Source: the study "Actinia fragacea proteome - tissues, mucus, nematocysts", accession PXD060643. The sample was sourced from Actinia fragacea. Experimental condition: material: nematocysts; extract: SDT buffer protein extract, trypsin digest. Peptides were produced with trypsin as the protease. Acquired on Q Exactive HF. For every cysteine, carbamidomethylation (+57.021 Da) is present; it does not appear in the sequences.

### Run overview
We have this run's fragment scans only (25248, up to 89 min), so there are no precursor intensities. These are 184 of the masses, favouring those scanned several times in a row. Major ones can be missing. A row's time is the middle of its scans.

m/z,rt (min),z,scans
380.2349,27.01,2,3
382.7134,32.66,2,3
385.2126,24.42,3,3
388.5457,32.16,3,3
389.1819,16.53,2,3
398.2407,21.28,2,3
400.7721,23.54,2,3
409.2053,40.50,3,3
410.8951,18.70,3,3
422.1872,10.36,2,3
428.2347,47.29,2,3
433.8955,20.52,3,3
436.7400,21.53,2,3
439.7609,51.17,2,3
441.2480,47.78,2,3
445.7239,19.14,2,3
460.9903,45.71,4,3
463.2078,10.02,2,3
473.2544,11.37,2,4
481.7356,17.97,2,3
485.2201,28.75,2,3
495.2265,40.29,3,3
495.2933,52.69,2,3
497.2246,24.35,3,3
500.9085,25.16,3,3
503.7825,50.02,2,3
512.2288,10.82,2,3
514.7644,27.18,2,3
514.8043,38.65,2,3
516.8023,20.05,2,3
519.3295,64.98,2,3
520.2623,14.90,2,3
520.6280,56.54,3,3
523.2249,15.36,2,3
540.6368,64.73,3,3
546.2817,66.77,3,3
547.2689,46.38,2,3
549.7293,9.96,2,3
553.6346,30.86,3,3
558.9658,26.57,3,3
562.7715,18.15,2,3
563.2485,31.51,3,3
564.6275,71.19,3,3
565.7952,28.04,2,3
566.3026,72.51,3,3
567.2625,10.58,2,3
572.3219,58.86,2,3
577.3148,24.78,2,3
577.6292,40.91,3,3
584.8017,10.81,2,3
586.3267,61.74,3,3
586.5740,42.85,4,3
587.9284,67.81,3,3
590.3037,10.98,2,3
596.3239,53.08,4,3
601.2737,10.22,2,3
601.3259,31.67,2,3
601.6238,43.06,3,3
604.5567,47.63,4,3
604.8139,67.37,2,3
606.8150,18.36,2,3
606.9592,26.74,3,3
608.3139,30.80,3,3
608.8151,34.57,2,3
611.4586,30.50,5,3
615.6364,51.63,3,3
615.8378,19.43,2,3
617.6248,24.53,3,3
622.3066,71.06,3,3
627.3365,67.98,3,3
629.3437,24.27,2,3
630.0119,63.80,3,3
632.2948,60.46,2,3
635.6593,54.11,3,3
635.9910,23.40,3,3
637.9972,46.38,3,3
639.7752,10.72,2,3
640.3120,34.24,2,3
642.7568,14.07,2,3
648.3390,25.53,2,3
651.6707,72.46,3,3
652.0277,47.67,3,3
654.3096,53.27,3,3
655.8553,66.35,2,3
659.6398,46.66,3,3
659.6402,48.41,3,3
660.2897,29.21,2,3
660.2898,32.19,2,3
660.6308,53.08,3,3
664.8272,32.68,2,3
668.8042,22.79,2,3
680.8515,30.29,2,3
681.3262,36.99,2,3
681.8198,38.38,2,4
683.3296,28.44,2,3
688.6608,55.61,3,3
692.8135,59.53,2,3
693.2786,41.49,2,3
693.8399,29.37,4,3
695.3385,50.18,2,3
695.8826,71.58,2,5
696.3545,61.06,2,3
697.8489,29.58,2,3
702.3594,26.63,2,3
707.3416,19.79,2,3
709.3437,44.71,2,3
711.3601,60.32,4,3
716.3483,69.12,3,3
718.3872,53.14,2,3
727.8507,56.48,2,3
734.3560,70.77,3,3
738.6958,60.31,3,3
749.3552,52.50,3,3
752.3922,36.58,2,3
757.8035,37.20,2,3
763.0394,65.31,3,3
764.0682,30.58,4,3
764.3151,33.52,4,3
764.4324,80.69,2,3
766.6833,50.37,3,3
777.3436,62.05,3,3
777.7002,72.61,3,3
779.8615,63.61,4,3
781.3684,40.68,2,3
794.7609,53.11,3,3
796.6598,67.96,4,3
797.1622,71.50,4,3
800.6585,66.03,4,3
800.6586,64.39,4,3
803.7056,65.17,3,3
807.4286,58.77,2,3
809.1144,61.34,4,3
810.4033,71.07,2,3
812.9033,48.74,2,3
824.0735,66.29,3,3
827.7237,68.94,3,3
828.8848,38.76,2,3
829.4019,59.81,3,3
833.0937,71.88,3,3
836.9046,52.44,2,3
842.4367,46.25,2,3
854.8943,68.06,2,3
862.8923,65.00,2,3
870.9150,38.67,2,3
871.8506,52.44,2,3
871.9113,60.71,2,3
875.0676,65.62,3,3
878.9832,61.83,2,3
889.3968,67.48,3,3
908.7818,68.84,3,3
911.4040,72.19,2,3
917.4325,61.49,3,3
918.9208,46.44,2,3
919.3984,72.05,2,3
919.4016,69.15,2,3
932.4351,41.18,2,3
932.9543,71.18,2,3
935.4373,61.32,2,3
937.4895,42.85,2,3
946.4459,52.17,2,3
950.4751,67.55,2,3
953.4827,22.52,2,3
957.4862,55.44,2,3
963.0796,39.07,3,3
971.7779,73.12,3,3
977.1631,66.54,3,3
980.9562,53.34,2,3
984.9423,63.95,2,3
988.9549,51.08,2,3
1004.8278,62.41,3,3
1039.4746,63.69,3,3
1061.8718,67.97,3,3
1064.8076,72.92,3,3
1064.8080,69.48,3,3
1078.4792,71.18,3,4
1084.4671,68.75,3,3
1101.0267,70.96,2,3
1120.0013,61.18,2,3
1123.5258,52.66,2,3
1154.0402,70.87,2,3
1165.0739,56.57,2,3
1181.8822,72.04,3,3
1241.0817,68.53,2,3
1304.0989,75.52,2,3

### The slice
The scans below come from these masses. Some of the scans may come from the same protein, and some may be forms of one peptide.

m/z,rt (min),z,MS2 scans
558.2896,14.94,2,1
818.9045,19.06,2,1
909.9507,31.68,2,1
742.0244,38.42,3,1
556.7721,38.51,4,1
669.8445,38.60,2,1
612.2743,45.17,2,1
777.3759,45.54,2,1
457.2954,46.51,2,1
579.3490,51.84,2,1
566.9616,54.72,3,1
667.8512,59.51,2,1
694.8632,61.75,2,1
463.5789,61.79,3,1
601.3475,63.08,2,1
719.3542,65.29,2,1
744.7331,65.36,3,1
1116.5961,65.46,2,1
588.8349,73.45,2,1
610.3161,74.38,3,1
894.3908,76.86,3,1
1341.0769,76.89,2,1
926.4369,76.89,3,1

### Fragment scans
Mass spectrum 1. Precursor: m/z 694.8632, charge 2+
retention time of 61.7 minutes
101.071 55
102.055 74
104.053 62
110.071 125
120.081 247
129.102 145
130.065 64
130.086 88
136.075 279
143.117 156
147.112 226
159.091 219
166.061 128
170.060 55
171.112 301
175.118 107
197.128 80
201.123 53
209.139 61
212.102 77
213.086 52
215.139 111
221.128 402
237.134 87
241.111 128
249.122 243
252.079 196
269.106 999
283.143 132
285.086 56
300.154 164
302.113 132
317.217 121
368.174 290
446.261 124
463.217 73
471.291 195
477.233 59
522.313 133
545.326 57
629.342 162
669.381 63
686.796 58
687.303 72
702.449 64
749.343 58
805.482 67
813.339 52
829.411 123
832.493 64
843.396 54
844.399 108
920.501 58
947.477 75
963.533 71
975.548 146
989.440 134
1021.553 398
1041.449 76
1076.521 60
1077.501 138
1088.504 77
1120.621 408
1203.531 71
Annotation: y1 +K (147.112), y3 +GL (317.217), y4 +E (446.261), y5 +V (545.326), y7 +FL (805.482), y8 +D (920.501), y9 +T (1021.553), y10 +V (1120.621), y11^2 +H (629.342), b2 +MH (269.106), b3 +V (368.174), b7 (844.399), y1-H2O (129.102), y1-NH3 (130.086), a2 (241.111), internal GL-CO (143.117), internal GL (171.112), internal VT (201.123), internal HV-CO (209.139), internal HV (237.134), internal EGL (300.154), internal VTDF (463.217), internal TDFL (477.233), E immonium (102.055), M immonium (104.053), H immonium (110.071), F immonium (120.081)
Leading candidate: MHVTDFLVEGLK, 99%

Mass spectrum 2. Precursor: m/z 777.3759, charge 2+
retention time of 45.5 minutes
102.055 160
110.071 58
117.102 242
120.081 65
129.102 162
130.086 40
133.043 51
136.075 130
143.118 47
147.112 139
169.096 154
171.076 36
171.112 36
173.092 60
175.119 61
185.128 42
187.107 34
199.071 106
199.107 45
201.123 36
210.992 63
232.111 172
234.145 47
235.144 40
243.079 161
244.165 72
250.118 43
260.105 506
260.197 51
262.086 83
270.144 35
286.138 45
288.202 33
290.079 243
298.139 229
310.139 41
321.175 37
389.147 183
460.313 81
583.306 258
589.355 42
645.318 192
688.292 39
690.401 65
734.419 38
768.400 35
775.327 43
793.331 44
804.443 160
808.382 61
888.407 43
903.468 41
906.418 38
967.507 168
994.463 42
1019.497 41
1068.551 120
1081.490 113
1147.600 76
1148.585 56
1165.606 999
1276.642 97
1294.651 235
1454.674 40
Annotation: y1 +K (147.112), y2 +L (260.197), y4 +SL (460.313), y5 +E (589.355), y6 +T (690.401), y7 +N (804.443), y8 +Y (967.507), y9 +T (1068.551), y10 +P (1165.606), y10^2 (583.306), y11 +E (1294.651), y12 +C (1454.674), b2 +VC (260.105), b3 +E (389.147), y1-H2O (129.102), y1-NH3 (130.086), y10-H2O (1147.600), y10-NH3 (1148.585), y11-H2O (1276.642), a2 (232.111), internal PT-CO (171.112), internal PT (199.107), internal SL (201.123), internal CE-CO (262.086), internal CE (290.079), E immonium (102.055), C(cam) immonium (133.043), Y immonium (136.075)
Leading candidate: VCEPTYNTESLLK, 99%

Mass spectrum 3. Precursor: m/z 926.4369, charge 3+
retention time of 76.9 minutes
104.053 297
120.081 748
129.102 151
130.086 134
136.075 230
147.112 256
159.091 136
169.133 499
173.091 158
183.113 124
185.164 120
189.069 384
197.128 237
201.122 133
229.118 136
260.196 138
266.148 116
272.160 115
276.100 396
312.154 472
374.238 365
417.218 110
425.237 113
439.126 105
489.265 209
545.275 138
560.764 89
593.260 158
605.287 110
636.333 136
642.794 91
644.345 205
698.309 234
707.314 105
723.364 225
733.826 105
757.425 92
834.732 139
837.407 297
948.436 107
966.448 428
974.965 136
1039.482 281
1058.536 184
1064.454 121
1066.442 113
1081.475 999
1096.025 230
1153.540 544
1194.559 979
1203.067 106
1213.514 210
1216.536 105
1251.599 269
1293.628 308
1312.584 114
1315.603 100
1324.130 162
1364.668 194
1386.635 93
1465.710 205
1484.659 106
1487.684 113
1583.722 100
Annotation: none
Leading candidate: no peptide assigned

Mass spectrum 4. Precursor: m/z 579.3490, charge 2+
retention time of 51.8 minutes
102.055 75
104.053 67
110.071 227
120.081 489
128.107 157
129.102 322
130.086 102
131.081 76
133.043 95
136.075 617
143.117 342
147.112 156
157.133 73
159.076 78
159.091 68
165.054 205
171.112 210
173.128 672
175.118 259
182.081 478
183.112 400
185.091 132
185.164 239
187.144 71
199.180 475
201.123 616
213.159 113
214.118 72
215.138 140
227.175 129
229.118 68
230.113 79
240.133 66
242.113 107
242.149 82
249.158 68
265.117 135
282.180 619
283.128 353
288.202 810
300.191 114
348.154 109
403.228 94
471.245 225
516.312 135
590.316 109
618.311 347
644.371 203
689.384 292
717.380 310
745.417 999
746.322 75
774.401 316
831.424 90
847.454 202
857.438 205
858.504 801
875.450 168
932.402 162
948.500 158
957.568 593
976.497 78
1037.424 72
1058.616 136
Annotation: y1 +R (175.118), y2 +L (288.202), y3 +D (403.228), y4 +I (516.312), y5 +Q (644.371), y6 +T (745.417), y7 +I (858.504), y8 +V (957.568), y9 +T (1058.616), b2 +VT (201.123), b3 +V (300.191), b2-H2O (183.112), b3-H2O (282.180), a2 (173.128), internal VI-CO (185.164), internal IT-CO (187.144), internal VI (213.159), internal IT (215.138), internal ID (229.118), internal TQ (230.113), internal QI (242.149)
Leading candidate: VTVITQIDLR, 99%

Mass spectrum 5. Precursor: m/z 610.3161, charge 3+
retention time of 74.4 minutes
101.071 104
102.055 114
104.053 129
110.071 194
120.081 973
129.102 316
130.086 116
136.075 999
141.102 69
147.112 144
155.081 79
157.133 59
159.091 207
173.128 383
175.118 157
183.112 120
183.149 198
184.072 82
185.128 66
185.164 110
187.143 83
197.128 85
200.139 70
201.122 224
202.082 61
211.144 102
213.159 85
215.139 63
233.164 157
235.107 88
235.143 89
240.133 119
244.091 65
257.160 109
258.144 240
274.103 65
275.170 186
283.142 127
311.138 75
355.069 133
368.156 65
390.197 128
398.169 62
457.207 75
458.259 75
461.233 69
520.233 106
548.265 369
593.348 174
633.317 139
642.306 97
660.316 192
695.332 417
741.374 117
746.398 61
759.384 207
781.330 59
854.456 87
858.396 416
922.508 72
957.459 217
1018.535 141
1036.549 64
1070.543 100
Annotation: y1 +K (147.112), y2 +Q (275.170), y3 +D (390.197), y4 +A (461.233), y5 +S (548.265), y6 +F (695.332), y7 +Y (858.396), y8 +V (957.459), y9 +I (1070.543), b2 +VT (201.122), b5 +SGL (458.259), b7 +SD (660.316), b8 +V (759.384), y1-H2O (129.102), y1-NH3 (130.086), y2-H2O (257.160), y2-NH3 (258.144), b2-H2O (183.112), b7-H2O (642.306), b8-H2O (741.374), b9-H2O (854.456), a2 (173.128), internal VI-CO (185.164), internal VI (213.159), internal FS (235.107), internal DQ (244.091), internal SAD (274.103), internal YF-CO (283.142), internal YF (311.138), internal YFS (398.169), Q immonium (101.071), F immonium (120.081), Y immonium (136.075)
Leading candidate: VTSGLSDVIVYFSADQK, 99%

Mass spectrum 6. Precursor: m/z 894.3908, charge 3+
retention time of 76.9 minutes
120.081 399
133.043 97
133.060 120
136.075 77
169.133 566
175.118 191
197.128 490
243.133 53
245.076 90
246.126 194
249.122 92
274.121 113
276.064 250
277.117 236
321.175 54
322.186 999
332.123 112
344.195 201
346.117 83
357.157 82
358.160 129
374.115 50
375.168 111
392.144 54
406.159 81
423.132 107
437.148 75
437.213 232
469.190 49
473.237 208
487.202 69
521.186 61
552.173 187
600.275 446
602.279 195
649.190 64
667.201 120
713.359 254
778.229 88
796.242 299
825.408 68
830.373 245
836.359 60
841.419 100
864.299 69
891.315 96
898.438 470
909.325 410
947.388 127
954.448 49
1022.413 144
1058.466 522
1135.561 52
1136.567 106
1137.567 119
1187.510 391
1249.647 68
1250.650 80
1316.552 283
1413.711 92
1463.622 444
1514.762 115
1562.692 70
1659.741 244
Annotation: y1 +R (175.118), y2 +F (322.186), y3 +D (437.213), y4 +Y (600.275), y5 +I (713.359), y6 +Q (841.419), y7 +G (898.438), y8 +C (1058.466), y9 +E (1187.510), y10 +E (1316.552), y11 +F (1463.622), y12 +V (1562.692), y13 +P (1659.741), y13^2 (830.373), b2 +DC (276.064), b3 +F (423.132), b4 +E (552.173), b5 +D (667.201), b6 +E (796.242), b7 +L (909.325), b8 +I (1022.413), b5-H2O (649.190), b6-H2O (778.229), b7-H2O (891.315), internal PV-CO (169.133), internal PV (197.128), internal EL (243.133), internal ED (245.076), internal FE-CO (249.122), internal FE (277.117), internal PVF (344.195), internal CGQ (346.117), internal DEL (358.160), internal EDE (374.115), internal FED (392.144), internal FEE (406.159), internal CFE (437.148), internal PVFE (473.237), internal EDEL (487.202), internal FEDE (521.186), internal PVFEE (602.279), F immonium (120.081), C(cam) immonium (133.043), Y immonium (136.075)
Leading candidate: DCFEDELIPVFEECGQIYDFR, 99%

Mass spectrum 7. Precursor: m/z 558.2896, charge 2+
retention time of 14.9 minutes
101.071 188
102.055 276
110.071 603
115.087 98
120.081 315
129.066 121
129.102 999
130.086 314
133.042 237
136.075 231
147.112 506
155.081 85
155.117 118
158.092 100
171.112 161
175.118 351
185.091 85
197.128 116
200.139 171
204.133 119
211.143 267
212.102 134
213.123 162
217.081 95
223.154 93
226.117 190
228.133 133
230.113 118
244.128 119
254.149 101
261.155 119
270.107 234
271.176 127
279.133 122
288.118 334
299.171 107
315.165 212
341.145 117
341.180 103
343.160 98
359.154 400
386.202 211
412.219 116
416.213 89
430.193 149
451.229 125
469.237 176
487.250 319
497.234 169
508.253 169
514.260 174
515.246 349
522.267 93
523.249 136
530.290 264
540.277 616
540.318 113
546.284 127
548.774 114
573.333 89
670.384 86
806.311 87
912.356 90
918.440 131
Annotation: none
Leading candidate: not identified

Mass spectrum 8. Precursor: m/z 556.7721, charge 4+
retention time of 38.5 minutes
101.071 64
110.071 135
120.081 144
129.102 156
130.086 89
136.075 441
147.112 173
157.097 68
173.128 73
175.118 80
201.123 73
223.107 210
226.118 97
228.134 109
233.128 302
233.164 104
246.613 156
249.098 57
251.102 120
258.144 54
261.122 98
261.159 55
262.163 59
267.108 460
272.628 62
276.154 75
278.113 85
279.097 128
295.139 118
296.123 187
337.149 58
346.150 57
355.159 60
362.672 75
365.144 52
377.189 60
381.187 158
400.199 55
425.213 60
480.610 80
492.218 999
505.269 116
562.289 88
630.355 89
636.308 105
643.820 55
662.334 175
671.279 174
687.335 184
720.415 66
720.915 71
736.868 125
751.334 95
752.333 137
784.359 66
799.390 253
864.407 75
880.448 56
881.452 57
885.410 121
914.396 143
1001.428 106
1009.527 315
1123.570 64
Annotation: y1 +K (147.112), y2 +E (276.154), y6 (662.334), y7 +H (799.390), y7^2 (400.199), y9 +PI (1009.527), y9^2 (505.269), y10 +N (1123.570), y10^2 (562.289), y11^2 +Y (643.820), y12^2 +S (687.335), y13^2 +V (736.868), b2 +HE (267.108), b4 +PQ (492.218), b4^2 (246.613), b5^2 +P (295.139), b6 +Y (752.333), y1-H2O (129.102), y1-NH3 (130.086), y2-H2O (258.144), b2-H2O (249.098), b3-H2O (346.150), internal SY-CO (223.107), internal PQ (226.118), internal PY-CO (233.128), internal SY (251.102), internal PY (261.122), internal YN (278.113), internal EPQ-H2O (337.149), internal EPQ (355.159), internal SYN (365.144), Q immonium (101.071), H immonium (110.071), Y immonium (136.075)
Leading candidate: HEPQPYVSYNPIHGTDIEK, 99%

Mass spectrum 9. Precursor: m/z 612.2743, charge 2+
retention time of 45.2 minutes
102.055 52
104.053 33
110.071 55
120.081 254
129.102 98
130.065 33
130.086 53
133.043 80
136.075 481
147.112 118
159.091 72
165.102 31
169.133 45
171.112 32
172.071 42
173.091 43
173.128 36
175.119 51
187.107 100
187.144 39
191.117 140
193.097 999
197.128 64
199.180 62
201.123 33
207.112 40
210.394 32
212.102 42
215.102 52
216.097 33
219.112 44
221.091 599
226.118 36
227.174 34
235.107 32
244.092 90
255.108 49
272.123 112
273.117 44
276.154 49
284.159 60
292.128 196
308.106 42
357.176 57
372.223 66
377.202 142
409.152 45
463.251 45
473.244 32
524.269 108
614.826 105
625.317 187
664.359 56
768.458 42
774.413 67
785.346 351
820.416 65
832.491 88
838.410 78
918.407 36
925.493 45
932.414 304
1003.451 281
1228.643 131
Annotation: y1 +K (147.112), y2 +E (276.154), y3 +T (377.202), y4 +F (524.269), y5 +T (625.317), y6 +C (785.346), y7 +F (932.414), y8 +A (1003.451), b2 +GY (221.091), b3 +A (292.128), y1-H2O (129.102), y1-NH3 (130.086), a2 (193.097), internal AF-CO (191.117), internal YA-CO (207.112), internal AF (219.112), internal YA (235.107), internal FC (308.106), internal FCT (409.152), E immonium (102.055), F immonium (120.081), C(cam) immonium (133.043), Y immonium (136.075)
Leading candidate: GYAFCTFTEK, 99%

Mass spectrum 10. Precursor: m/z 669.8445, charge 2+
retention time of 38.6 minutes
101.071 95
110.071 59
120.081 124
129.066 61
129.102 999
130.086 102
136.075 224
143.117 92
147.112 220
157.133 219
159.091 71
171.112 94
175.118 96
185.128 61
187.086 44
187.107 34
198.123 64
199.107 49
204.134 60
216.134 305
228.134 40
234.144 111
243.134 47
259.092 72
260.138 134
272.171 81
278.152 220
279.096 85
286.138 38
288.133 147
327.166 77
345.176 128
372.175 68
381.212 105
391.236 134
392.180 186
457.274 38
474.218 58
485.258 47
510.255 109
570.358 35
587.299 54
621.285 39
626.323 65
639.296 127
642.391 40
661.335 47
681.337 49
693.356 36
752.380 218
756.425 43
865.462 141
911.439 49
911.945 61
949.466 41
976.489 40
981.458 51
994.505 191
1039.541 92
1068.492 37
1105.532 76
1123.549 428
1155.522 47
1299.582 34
Annotation: y1 +K (147.112), y2 +S (234.144), y3 +F (381.212), y4 +E (510.255), y5 +E (639.296), y6 +L (752.380), y7 +I (865.462), y8 +E (994.505), y9 +E (1123.549), y10^2 +K (626.323), b2 +SK (216.134), b3 +E (345.176), b4 +E (474.218), b5 +I (587.299), b9 (1105.532), y1-H2O (129.102), y1-NH3 (130.086), y5-H2O (621.285), y8-H2O (976.489), b2-H2O (198.123), b2-NH3 (199.107), b3-H2O (327.166), internal EI (243.134), internal EE (259.092), internal EEI (372.175), internal EEIL (485.258), F immonium (120.081)
Leading candidate: SKEEILEEFSK, 99%

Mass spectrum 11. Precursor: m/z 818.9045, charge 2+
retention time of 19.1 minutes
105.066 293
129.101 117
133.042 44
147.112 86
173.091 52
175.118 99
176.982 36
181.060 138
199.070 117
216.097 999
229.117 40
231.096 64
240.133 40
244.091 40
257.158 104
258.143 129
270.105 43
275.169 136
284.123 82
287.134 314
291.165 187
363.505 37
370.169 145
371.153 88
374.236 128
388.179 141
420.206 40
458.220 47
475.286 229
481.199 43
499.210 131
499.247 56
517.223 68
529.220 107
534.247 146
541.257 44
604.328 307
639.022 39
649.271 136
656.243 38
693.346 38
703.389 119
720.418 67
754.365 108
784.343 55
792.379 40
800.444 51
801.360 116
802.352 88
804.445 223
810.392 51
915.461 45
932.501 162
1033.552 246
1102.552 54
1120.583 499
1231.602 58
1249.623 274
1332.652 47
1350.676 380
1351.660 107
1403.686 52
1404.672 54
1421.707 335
Annotation: y1 +K (147.112), y2 +Q (275.169), y3 +V (374.236), y4 +T (475.286), y5 +E (604.328), y6 +V (703.389), y7 +T (804.445), y8 +Q (932.501), y9 +T (1033.552), y10 +S (1120.583), y11 +E (1249.623), y12 +T (1350.676), y13 +A (1421.707), b2 +SQ (216.097), b3 +A (287.134), b4 +T (388.179), b5 +E (517.223), y1-H2O (129.101), y2-H2O (257.158), y2-NH3 (258.143), y11-H2O (1231.602), y12-H2O (1332.652), y13-H2O (1403.686), y13-NH3 (1404.672), b2-NH3 (199.070), b3-NH3 (270.105), b4-H2O (370.169), b4-NH3 (371.153), b5-H2O (499.210), precursor-NH3^2 (810.392), internal AT (173.091), internal VE (229.117), internal TE (231.096), internal QTVE (458.220)
Leading candidate: SQATESTQTVETVQK, 99%

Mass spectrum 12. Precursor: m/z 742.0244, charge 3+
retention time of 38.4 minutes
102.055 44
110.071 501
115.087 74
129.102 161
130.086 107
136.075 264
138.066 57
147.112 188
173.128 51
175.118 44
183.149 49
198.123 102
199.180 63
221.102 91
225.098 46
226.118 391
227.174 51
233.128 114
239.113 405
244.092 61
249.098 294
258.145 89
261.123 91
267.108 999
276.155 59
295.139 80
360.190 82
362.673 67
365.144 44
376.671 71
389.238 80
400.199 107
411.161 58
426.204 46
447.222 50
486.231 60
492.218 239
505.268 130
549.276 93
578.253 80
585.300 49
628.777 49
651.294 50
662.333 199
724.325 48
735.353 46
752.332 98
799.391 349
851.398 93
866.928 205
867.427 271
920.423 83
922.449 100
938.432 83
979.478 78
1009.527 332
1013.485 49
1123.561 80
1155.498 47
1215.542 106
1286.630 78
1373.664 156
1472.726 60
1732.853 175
Same neutral mass as scan 8, at another charge and at about the same time. Recurring here: scan 8's y1, y2, y6, y7, y7^2, y9, y9^2 and y10.
Annotation: y1 +K (147.112), y2 +E (276.155), y3 +I (389.238), y6 +GTD (662.333), y7 +H (799.391), y7^2 (400.199), y9 +PI (1009.527), y9^2 (505.268), y10 +N (1123.561), y11 +Y (1286.630), y12 +S (1373.664), y13 +V (1472.726), y15 +PY (1732.853), y15^2 (866.928), y17^2 +PQ (979.478), b2 +HE (267.108), b4 +PQ (492.218), b5^2 +P (295.139), b6 +Y (752.332), b6^2 (376.671), b7 +V (851.398), b7^2 (426.204), b8 +S (938.432), b10 +YN (1215.542), y1-H2O (129.102), y1-NH3 (130.086), y2-H2O (258.145), y16-NH3^2 (922.449), b2-H2O (249.098), b8-H2O (920.423), a2 (239.113), internal PQ-CO (198.123), internal PQ (226.118), internal PY-CO (233.128), internal PY (261.123), internal PYV (360.190), internal SYN (365.144), internal HGTD (411.161), internal PYVS (447.222), internal PQPY (486.231), internal PQPYV (585.300), internal PYVSYN (724.325), E immonium (102.055), H immonium (110.071), Y immonium (136.075), y15^2 isotope (867.427)
Leading candidate: HEPQPYVSYNPIHGTDIEK, 99%

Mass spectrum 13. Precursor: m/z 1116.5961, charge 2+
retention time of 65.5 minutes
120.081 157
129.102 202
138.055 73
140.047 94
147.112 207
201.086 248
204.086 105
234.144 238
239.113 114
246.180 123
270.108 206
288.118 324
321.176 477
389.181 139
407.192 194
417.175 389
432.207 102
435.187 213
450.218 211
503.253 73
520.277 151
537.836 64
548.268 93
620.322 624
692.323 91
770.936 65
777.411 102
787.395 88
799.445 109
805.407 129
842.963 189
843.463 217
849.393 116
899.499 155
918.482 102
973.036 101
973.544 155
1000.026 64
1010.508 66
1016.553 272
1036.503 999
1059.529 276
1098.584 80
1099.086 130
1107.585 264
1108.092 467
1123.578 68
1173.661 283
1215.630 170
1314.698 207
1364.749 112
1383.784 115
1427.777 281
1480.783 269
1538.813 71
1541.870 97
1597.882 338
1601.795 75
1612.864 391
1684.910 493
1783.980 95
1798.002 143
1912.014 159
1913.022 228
Annotation: y1 +K (147.112), y2 +S (234.144), y3 +S (321.176), y4 +E (450.218), y6 +GL (620.322), y8 +ND (849.393), y10 +PI (1059.529), y11 +R (1215.630), y12 +V (1314.698), y13 +I (1427.777), y14^2 +I (770.936), y15 +G (1597.882), y15^2 (799.445), y16 +S (1684.910), y16^2 (842.963), y17 +I (1798.002), y17^2 (899.499), y18^2 +F (973.036), y19^2 +S (1016.553), b2 +AE (201.086), b3 +S (288.118), b4 +F (435.187), b5 +I (548.268), b7 +SG (692.323), b8 +I (805.407), b9 +I (918.482), b11 +VR (1173.661), b13 +PI (1383.784), b15 +ND (1612.864), b18 +GLE (1912.014), b19^2 +S (1000.026), y1-H2O (129.102), y4-H2O (432.207), b3-H2O (270.108), b4-H2O (417.175), b8-H2O (787.395), a4 (407.192), a5 (520.277), a8 (777.411), precursor-H2O^2 (1107.585), F immonium (120.081), y16^2 isotope (843.463), y18^2 isotope (973.544), precursor-H2O^2 isotope (1108.092), b18 isotope (1913.022)
Leading candidate: AESFISGIIVRPINDGLESSK, 99%

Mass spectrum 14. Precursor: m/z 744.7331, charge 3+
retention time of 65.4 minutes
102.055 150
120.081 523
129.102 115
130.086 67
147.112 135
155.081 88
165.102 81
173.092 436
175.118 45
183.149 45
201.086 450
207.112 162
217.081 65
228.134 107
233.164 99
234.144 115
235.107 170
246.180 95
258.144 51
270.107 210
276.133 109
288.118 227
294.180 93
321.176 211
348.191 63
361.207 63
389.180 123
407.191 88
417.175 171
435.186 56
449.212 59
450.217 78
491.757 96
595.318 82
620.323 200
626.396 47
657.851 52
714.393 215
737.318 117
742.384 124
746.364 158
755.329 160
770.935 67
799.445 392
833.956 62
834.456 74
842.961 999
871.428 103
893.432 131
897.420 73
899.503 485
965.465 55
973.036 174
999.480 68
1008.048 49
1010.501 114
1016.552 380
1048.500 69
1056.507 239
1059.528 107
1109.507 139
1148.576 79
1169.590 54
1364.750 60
The same neutral mass as scan 13, in a different charge state and at about the same time. Recurring here: that scan's y6, y10, y14^2, y15^2, y16^2, y17^2, y18^2 and y19^2.
Annotation: y1 +K (147.112), y2 +S (234.144), y3 +S (321.176), y4 +E (450.217), y6 +GL (620.323), y10 (1059.528), y12^2 +VR (657.851), y13^2 +I (714.393), y14^2 +I (770.935), y15^2 +G (799.445), y16^2 +S (842.961), y17^2 +I (899.503), y18^2 +F (973.036), y19^2 +S (1016.552), b2 +AE (201.086), b3 +S (288.118), b4 +F (435.186), y1-H2O (129.102), y1-NH3 (130.086), y16-H2O^2 (833.956), y16-NH3^2 (834.456), y19-NH3^2 (1008.048), b3-H2O (270.107), b4-H2O (417.175), a2 (173.092), a4 (407.191), internal SF-CO (207.112), internal ES (217.081), internal IN (228.134), internal SF (235.107), internal ISG (258.144), internal SFI (348.191), E immonium (102.055), F immonium (120.081)
Leading candidate: AESFISGIIVRPINDGLESSK, 99%

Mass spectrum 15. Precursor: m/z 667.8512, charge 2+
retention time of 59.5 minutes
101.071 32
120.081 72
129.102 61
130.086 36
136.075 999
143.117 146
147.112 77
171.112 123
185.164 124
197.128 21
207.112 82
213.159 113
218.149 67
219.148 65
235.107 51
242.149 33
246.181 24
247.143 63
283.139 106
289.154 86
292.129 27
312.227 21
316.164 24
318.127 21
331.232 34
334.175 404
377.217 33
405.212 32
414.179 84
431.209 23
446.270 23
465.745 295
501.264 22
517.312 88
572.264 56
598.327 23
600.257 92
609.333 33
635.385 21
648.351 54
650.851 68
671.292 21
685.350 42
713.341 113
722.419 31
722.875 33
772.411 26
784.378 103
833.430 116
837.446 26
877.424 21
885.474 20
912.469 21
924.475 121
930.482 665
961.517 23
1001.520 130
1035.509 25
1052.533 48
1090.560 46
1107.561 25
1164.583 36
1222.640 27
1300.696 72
Annotation: y1 +K (147.112), y2 +A (218.149), y3 +L (331.232), y4 +W (517.312), y5 +M (648.351), y7 +GQ (833.430), y8 +P (930.482), y8^2 (465.745), y9 +A (1001.520), y9^2 (501.264), y10 +Y (1164.583), b2 +GL (171.112), b3 +Y (334.175), b4 +A (405.212), y1-H2O (129.102), y1-NH3 (130.086), b3-H2O (316.164), a2 (143.117), a4 (377.217), internal YA-CO (207.112), internal YA (235.107), internal PGQ (283.139), internal MW (318.127), internal PGQM (414.179), internal MWL (431.209), internal PGQMW (600.257), internal PGQMWL (713.341), Q immonium (101.071), Y immonium (136.075)
Leading candidate: GLYAPGQMWLAK, 99%
Probable second peptide in the scan: LGLQSDLYALSR, 2+, precursor 668.37. Ions: y4 (446.270), y5 (609.333), y6 (722.419), y7 (837.446), y8 (924.475), y9 (1052.533), y11 (1222.640)

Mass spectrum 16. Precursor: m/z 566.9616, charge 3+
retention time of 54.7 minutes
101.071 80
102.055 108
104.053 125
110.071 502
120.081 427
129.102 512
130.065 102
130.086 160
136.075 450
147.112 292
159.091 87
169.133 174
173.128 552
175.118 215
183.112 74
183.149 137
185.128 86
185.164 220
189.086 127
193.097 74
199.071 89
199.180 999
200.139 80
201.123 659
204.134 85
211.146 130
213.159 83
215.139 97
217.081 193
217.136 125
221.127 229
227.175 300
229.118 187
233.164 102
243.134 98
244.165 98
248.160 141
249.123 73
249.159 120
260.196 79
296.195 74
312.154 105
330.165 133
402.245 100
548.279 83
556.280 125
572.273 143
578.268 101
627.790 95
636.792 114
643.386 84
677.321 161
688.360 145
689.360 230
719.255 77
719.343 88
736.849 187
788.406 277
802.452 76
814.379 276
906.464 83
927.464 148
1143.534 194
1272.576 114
Annotation: y1 +K (147.112), y2 +T (248.160), y4 +NW (548.279), y5 +E (677.321), y6 +H (814.379), y7 +I (927.464), y9 +SE (1143.534), y9^2 (572.273), y10 +E (1272.576), y10^2 (636.792), y12^2 +SL (736.849), b2 +LL (227.175), y1-H2O (129.102), y1-NH3 (130.086), y10-H2O^2 (627.790), b3-H2O (296.195), a2 (199.180), internal SLE-H2O (312.154), internal SLE (330.165), E immonium (102.055), H immonium (110.071), W immonium (159.091)
Leading candidate: LLSLESEIHENWTK, 99%

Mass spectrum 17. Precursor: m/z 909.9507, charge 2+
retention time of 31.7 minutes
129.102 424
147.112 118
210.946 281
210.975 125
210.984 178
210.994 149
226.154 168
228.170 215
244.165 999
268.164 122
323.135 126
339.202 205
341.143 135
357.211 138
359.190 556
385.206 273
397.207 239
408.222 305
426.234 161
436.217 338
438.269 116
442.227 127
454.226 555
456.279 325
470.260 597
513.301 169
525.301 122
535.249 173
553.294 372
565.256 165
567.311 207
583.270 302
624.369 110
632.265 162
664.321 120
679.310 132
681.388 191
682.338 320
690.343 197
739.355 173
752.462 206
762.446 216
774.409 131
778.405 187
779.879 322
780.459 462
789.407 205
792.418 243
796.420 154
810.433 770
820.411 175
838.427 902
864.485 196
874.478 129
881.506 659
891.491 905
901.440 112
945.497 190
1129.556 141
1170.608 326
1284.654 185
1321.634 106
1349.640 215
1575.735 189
Annotation: y1 +K (147.112), y2 +P (244.165), y4 +PE (470.260), y6 +GY (690.343), y7 +V (789.407), y9 +GV (945.497), y11 +PQ (1170.608), y12 +N (1284.654), b5 (535.249), b11 (1129.556), b13 +GY (1349.640), b15 +PE (1575.735), y1-H2O (129.102), y2-H2O (226.154), b6-NH3 (632.265), precursor-NH3^2 (901.440)
Leading candidate: KYGADNPQGVVGYPEPK, 99%

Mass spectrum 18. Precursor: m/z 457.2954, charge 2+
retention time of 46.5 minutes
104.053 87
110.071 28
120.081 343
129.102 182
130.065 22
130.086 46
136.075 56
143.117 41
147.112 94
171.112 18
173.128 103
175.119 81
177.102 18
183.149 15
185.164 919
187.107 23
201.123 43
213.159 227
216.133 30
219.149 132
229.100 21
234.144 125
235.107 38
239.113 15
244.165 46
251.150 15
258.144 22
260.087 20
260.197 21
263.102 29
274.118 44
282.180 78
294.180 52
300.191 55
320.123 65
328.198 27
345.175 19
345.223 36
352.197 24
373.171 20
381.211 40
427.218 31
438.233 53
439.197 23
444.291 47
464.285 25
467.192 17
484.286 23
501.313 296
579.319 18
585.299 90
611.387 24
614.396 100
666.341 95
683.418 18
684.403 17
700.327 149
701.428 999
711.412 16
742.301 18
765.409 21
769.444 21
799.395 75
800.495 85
Annotation: y1 +R (175.119), y3 +GL (345.223), y4 +V (444.291), y5 +G (501.313), y6 +I (614.396), y7 +S (701.428), y8 +V (800.495), b2 +LV (213.159), b3 +S (300.191), y3-NH3 (328.198), y5-NH3 (484.286), y7-H2O (683.418), y7-NH3 (684.403), b3-H2O (282.180), a2 (185.164), internal IG-CO (143.117), internal IG (171.112), internal SI-CO (173.128), internal VS (187.107), internal SI (201.123), internal SIG (258.144)
Leading candidate: LVSIGVGLR, 99%

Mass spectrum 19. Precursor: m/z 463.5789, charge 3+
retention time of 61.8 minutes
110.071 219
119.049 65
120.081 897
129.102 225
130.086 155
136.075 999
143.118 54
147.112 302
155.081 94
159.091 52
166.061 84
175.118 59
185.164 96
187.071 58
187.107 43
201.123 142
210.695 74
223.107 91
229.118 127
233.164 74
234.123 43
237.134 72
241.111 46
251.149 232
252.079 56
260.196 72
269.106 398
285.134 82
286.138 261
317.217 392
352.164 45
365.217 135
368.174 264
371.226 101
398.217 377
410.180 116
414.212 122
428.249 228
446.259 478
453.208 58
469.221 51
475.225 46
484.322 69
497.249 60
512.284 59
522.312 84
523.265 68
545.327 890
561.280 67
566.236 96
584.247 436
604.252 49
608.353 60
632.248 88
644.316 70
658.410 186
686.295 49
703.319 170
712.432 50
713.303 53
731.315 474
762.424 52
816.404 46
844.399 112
The same neutral mass as scan 1, in a different charge state and at about the same time. Shared peaks include scan 1's b2, b3, b7, y1, y3, y4 and y5.
Annotation: y1 +K (147.112), y2 +L (260.196), y3 +G (317.217), y4 +E (446.259), y5 +V (545.327), y6 +L (658.410), b2 +MH (269.106), b3 +V (368.174), b4 +T (469.221), b5 +D (584.247), b6 +F (731.315), b7 +L (844.399), y1-H2O (129.102), y1-NH3 (130.086), y4-H2O (428.249), b5-H2O (566.236), b6-H2O (713.303), a2 (241.111), a6 (703.319), a7 (816.404), internal EG (187.071), internal VT (201.123), internal VE (229.118), internal HV (237.134), internal VEG (286.138), internal HVTD (453.208), H immonium (110.071), F immonium (120.081)
Leading candidate: MHVTDFLVEGLK, 99%

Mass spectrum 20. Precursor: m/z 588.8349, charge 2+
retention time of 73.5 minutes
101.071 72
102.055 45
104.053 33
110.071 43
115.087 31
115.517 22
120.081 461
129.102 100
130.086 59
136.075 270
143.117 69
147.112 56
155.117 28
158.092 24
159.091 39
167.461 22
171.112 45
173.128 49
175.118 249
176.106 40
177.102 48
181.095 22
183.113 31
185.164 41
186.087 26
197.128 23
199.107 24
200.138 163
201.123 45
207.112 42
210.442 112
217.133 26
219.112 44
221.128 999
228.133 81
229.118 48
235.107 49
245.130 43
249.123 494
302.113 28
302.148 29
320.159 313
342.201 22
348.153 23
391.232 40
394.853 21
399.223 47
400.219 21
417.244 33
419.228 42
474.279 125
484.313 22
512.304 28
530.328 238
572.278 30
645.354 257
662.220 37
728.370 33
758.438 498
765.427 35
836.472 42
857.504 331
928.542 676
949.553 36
Annotation: y1 +R (175.118), y3 +LE (417.244), y4 +I (530.328), y5 +D (645.354), y6 +I (758.438), y7 +V (857.504), y8 +A (928.542), b2 +TF (249.123), b3 +A (320.159), b4 +V (419.228), y1-NH3 (158.092), y3-NH3 (400.219), b3-H2O (302.148), a2 (221.128), a4 (391.232), internal AV-CO (143.117), internal AV (171.112), internal ID-CO (201.123), internal FA (219.112), internal ID (229.118), internal IDI (342.201), internal AVID (399.223), E immonium (102.055), F immonium (120.081)
Leading candidate: TFAVIDILER, 99%

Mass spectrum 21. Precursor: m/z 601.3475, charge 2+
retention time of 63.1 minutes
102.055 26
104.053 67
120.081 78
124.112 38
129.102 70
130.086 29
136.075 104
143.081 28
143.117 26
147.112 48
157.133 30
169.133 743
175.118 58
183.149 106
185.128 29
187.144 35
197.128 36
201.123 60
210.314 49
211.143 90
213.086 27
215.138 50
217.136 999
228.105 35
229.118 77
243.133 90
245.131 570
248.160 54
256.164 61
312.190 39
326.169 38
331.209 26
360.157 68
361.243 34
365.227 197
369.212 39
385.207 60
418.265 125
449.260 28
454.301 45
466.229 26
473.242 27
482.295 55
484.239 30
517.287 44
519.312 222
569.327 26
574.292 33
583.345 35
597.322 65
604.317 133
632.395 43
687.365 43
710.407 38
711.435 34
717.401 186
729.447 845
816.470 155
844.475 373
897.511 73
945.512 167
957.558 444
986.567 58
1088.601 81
Annotation: y1 +K (147.112), y2 +T (248.160), y3 +L (361.243), y4 +G (418.265), y5 +T (519.312), y6 +I (632.395), y7 +P (729.447), y7^2 (365.227), y8 +D (844.475), y9 +I (957.558), y10 +M (1088.601), b2 +LM (245.131), b4 +ID (473.242), y1-H2O (129.102), y1-NH3 (130.086), y7-H2O (711.435), a2 (217.136), internal PI-CO (183.149), internal IT-CO (187.144), internal IT-H2O (197.128), internal ID-CO (201.123), internal PI (211.143), internal DP (213.086), internal IT (215.138), internal ID (229.118), internal PIT (312.190), internal IDP (326.169), internal MID (360.157), internal PITG (369.212), internal PITGL (482.295), internal PITGLT (583.345), M immonium (104.053)
Leading candidate: LMIDPITGLTK, 99%

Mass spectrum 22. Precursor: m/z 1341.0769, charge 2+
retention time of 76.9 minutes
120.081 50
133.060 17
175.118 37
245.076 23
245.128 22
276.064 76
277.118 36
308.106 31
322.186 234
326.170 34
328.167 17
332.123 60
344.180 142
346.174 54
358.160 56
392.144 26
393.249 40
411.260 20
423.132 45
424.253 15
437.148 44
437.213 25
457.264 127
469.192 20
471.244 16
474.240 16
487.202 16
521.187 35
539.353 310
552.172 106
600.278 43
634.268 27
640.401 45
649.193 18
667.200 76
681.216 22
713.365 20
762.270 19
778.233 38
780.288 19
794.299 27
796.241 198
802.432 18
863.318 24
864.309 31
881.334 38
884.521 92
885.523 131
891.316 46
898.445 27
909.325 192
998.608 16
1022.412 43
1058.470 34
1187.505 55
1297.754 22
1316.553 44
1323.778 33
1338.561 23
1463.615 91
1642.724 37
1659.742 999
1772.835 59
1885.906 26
The same neutral mass as scan 6, in a different charge state and at about the same time. Shared peaks include that scan's y4, y5, y7, y8, y9, y10, y11 and y13.
Annotation: y1 +R (175.118), y2 +F (322.186), y3 +D (437.213), y4 +Y (600.278), y5 +I (713.365), y7 +GQ (898.445), y8 +C (1058.470), y9 +E (1187.505), y10 +E (1316.553), y11 +F (1463.615), y13 +PV (1659.742), y14 +I (1772.835), y15 +L (1885.906), b2 +DC (276.064), b3 +F (423.132), b4 +E (552.172), b5 +D (667.200), b6 +E (796.241), b7 +L (909.325), b8 +I (1022.412), y13-NH3 (1642.724), b5-H2O (649.193), b6-H2O (778.233), b7-H2O (891.316), a7 (881.334), internal ED (245.076), internal FE (277.118), internal CF (308.106), internal DEL (358.160), internal FED (392.144), internal CFE (437.148), internal DELI (471.244), internal EDEL (487.202), internal FEDE (521.187), F immonium (120.081)
Leading candidate: DCFEDELIPVFEECGQIYDFR, 99%

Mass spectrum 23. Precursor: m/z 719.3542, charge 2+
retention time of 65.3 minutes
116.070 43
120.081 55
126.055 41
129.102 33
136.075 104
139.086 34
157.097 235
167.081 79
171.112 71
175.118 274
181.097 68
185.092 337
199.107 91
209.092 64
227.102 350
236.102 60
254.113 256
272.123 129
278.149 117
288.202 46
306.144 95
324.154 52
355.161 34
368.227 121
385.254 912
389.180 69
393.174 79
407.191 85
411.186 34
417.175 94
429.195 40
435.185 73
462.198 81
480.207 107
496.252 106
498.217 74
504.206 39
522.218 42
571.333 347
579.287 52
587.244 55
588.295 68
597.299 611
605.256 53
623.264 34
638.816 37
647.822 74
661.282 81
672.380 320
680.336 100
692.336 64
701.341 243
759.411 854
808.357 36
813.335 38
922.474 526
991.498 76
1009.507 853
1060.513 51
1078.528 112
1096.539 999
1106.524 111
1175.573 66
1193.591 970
Annotation: y1 +R (175.118), y2 +I (288.202), y3 +P (385.254), y4 +W (571.333), y5 +T (672.380), y6 +S (759.411), y7 +Y (922.474), y8 +S (1009.507), y9 +S (1096.539), y10 +P (1193.591), y10^2 (597.299), y11^2 +T (647.822), b4 (429.195), y3-NH3 (368.227), y8-H2O (991.498), y8-H2O^2 (496.252), y9-H2O (1078.528), y10-H2O (1175.573), y10-H2O^2 (588.295), y11-H2O^2 (638.816), b2-H2O (227.102), b3-H2O (324.154), b4-H2O (411.186), b5-H2O (498.217), b6-H2O (661.282), a1 (116.070), internal PS-CO (157.097), internal PS-H2O (167.081), internal TP-CO (171.112), internal TP-H2O (181.097), internal PS (185.092), internal TP (199.107), internal PSS-H2O (254.113), internal PSS (272.123), internal PSSY (435.185), internal PSSYS (522.218), internal PSSYST (623.264), Y immonium (136.075)
Leading candidate: [Acetyl]-TTPSSYSTWPIR, 99%

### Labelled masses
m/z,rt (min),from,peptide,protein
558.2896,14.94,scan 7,unknown,-
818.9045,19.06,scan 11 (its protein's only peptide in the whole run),SQATESTQTVETVQK,Uncharacterized protein LOC116303835 (A0A6P8ISU7) (rests on one peptide)
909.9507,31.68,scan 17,KYGADNPQGVVGYPEPK,Heterogeneous nuclear ribonucleoprotein R-like (A0A6P8IKW7)
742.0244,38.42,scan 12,HEPQPYVSYNPIHGTDIEK,Uncharacterized protein LOC116306451 (A0A6P8J2T4)
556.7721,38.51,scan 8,HEPQPYVSYNPIHGTDIEK,Uncharacterized protein LOC116306451 (A0A6P8J2T4)
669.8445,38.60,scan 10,SKEEILEEFSK,Heterogeneous nuclear ribonucleoprotein R-like (A0A6P8IKW7)
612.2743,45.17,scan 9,GYAFCTFTEK,Heterogeneous nuclear ribonucleoprotein R-like (A0A6P8IKW7)
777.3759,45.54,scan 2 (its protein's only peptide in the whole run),VCEPTYNTESLLK,Protein tyrosine phosphatase type IVA 2-like (A0A6P8HZK0) (rests on one peptide)
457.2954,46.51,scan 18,LVSIGVGLR,Heterogeneous nuclear ribonucleoprotein R-like (A0A6P8IKW7)
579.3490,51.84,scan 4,VTVITQIDLR,Uncharacterized protein LOC116306451 (A0A6P8J2T4)
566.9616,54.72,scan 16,LLSLESEIHENWTK,Uncharacterized protein LOC116306451 (A0A6P8J2T4)
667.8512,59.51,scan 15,GLYAPGQMWLAK,Signal peptidase complex catalytic subunit SEC11 (A0A6P8J9L6)
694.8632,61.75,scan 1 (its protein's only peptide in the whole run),MHVTDFLVEGLK,Uncharacterized protein LOC116304557 (A0A6P8IVN6) (rests on one peptide)
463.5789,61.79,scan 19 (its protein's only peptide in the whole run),MHVTDFLVEGLK,Uncharacterized protein LOC116304557 (A0A6P8IVN6) (rests on one peptide)
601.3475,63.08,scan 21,LMIDPITGLTK,Heterogeneous nuclear ribonucleoprotein R-like (A0A6P8IKW7)
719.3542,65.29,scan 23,[Acetyl]-TTPSSYSTWPIR,Uncharacterized protein LOC116306451 (A0A6P8J2T4)
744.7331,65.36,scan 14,AESFISGIIVRPINDGLESSK,Uncharacterized protein LOC116306451 (A0A6P8J2T4)
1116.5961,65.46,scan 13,AESFISGIIVRPINDGLESSK,Uncharacterized protein LOC116306451 (A0A6P8J2T4)
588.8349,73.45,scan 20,TFAVIDILER,Uncharacterized protein LOC116306451 (A0A6P8J2T4)
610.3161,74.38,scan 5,VTSGLSDVIVYFSADQK,Heterogeneous nuclear ribonucleoprotein R-like (A0A6P8IKW7)
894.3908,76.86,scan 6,DCFEDELIPVFEECGQIYDFR,Heterogeneous nuclear ribonucleoprotein R-like (A0A6P8IKW7)
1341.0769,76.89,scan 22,DCFEDELIPVFEECGQIYDFR,Heterogeneous nuclear ribonucleoprotein R-like (A0A6P8IKW7)
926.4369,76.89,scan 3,unknown,-

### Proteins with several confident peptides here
- Scans 4, 8, 12, 13, 14, 16, 20 and 23: 6 peptides of Uncharacterized protein LOC116306451 (LOC116306451, A0A6P8J2T4, Actinia tenebrosa). These scans cover residues 2-13, 27-59, 112-121 and 181-211 of its 287 residues.
- Scans 5, 6, 9, 10, 17, 18, 21 and 22: 7 peptides of Heterogeneous nuclear ribonucleoprotein R-like (LOC116302305, A0A6P8IKW7, Actinia tenebrosa). These scans cover residues 16-24, 164-205, 247-274 and 572-588 of its 636 residues.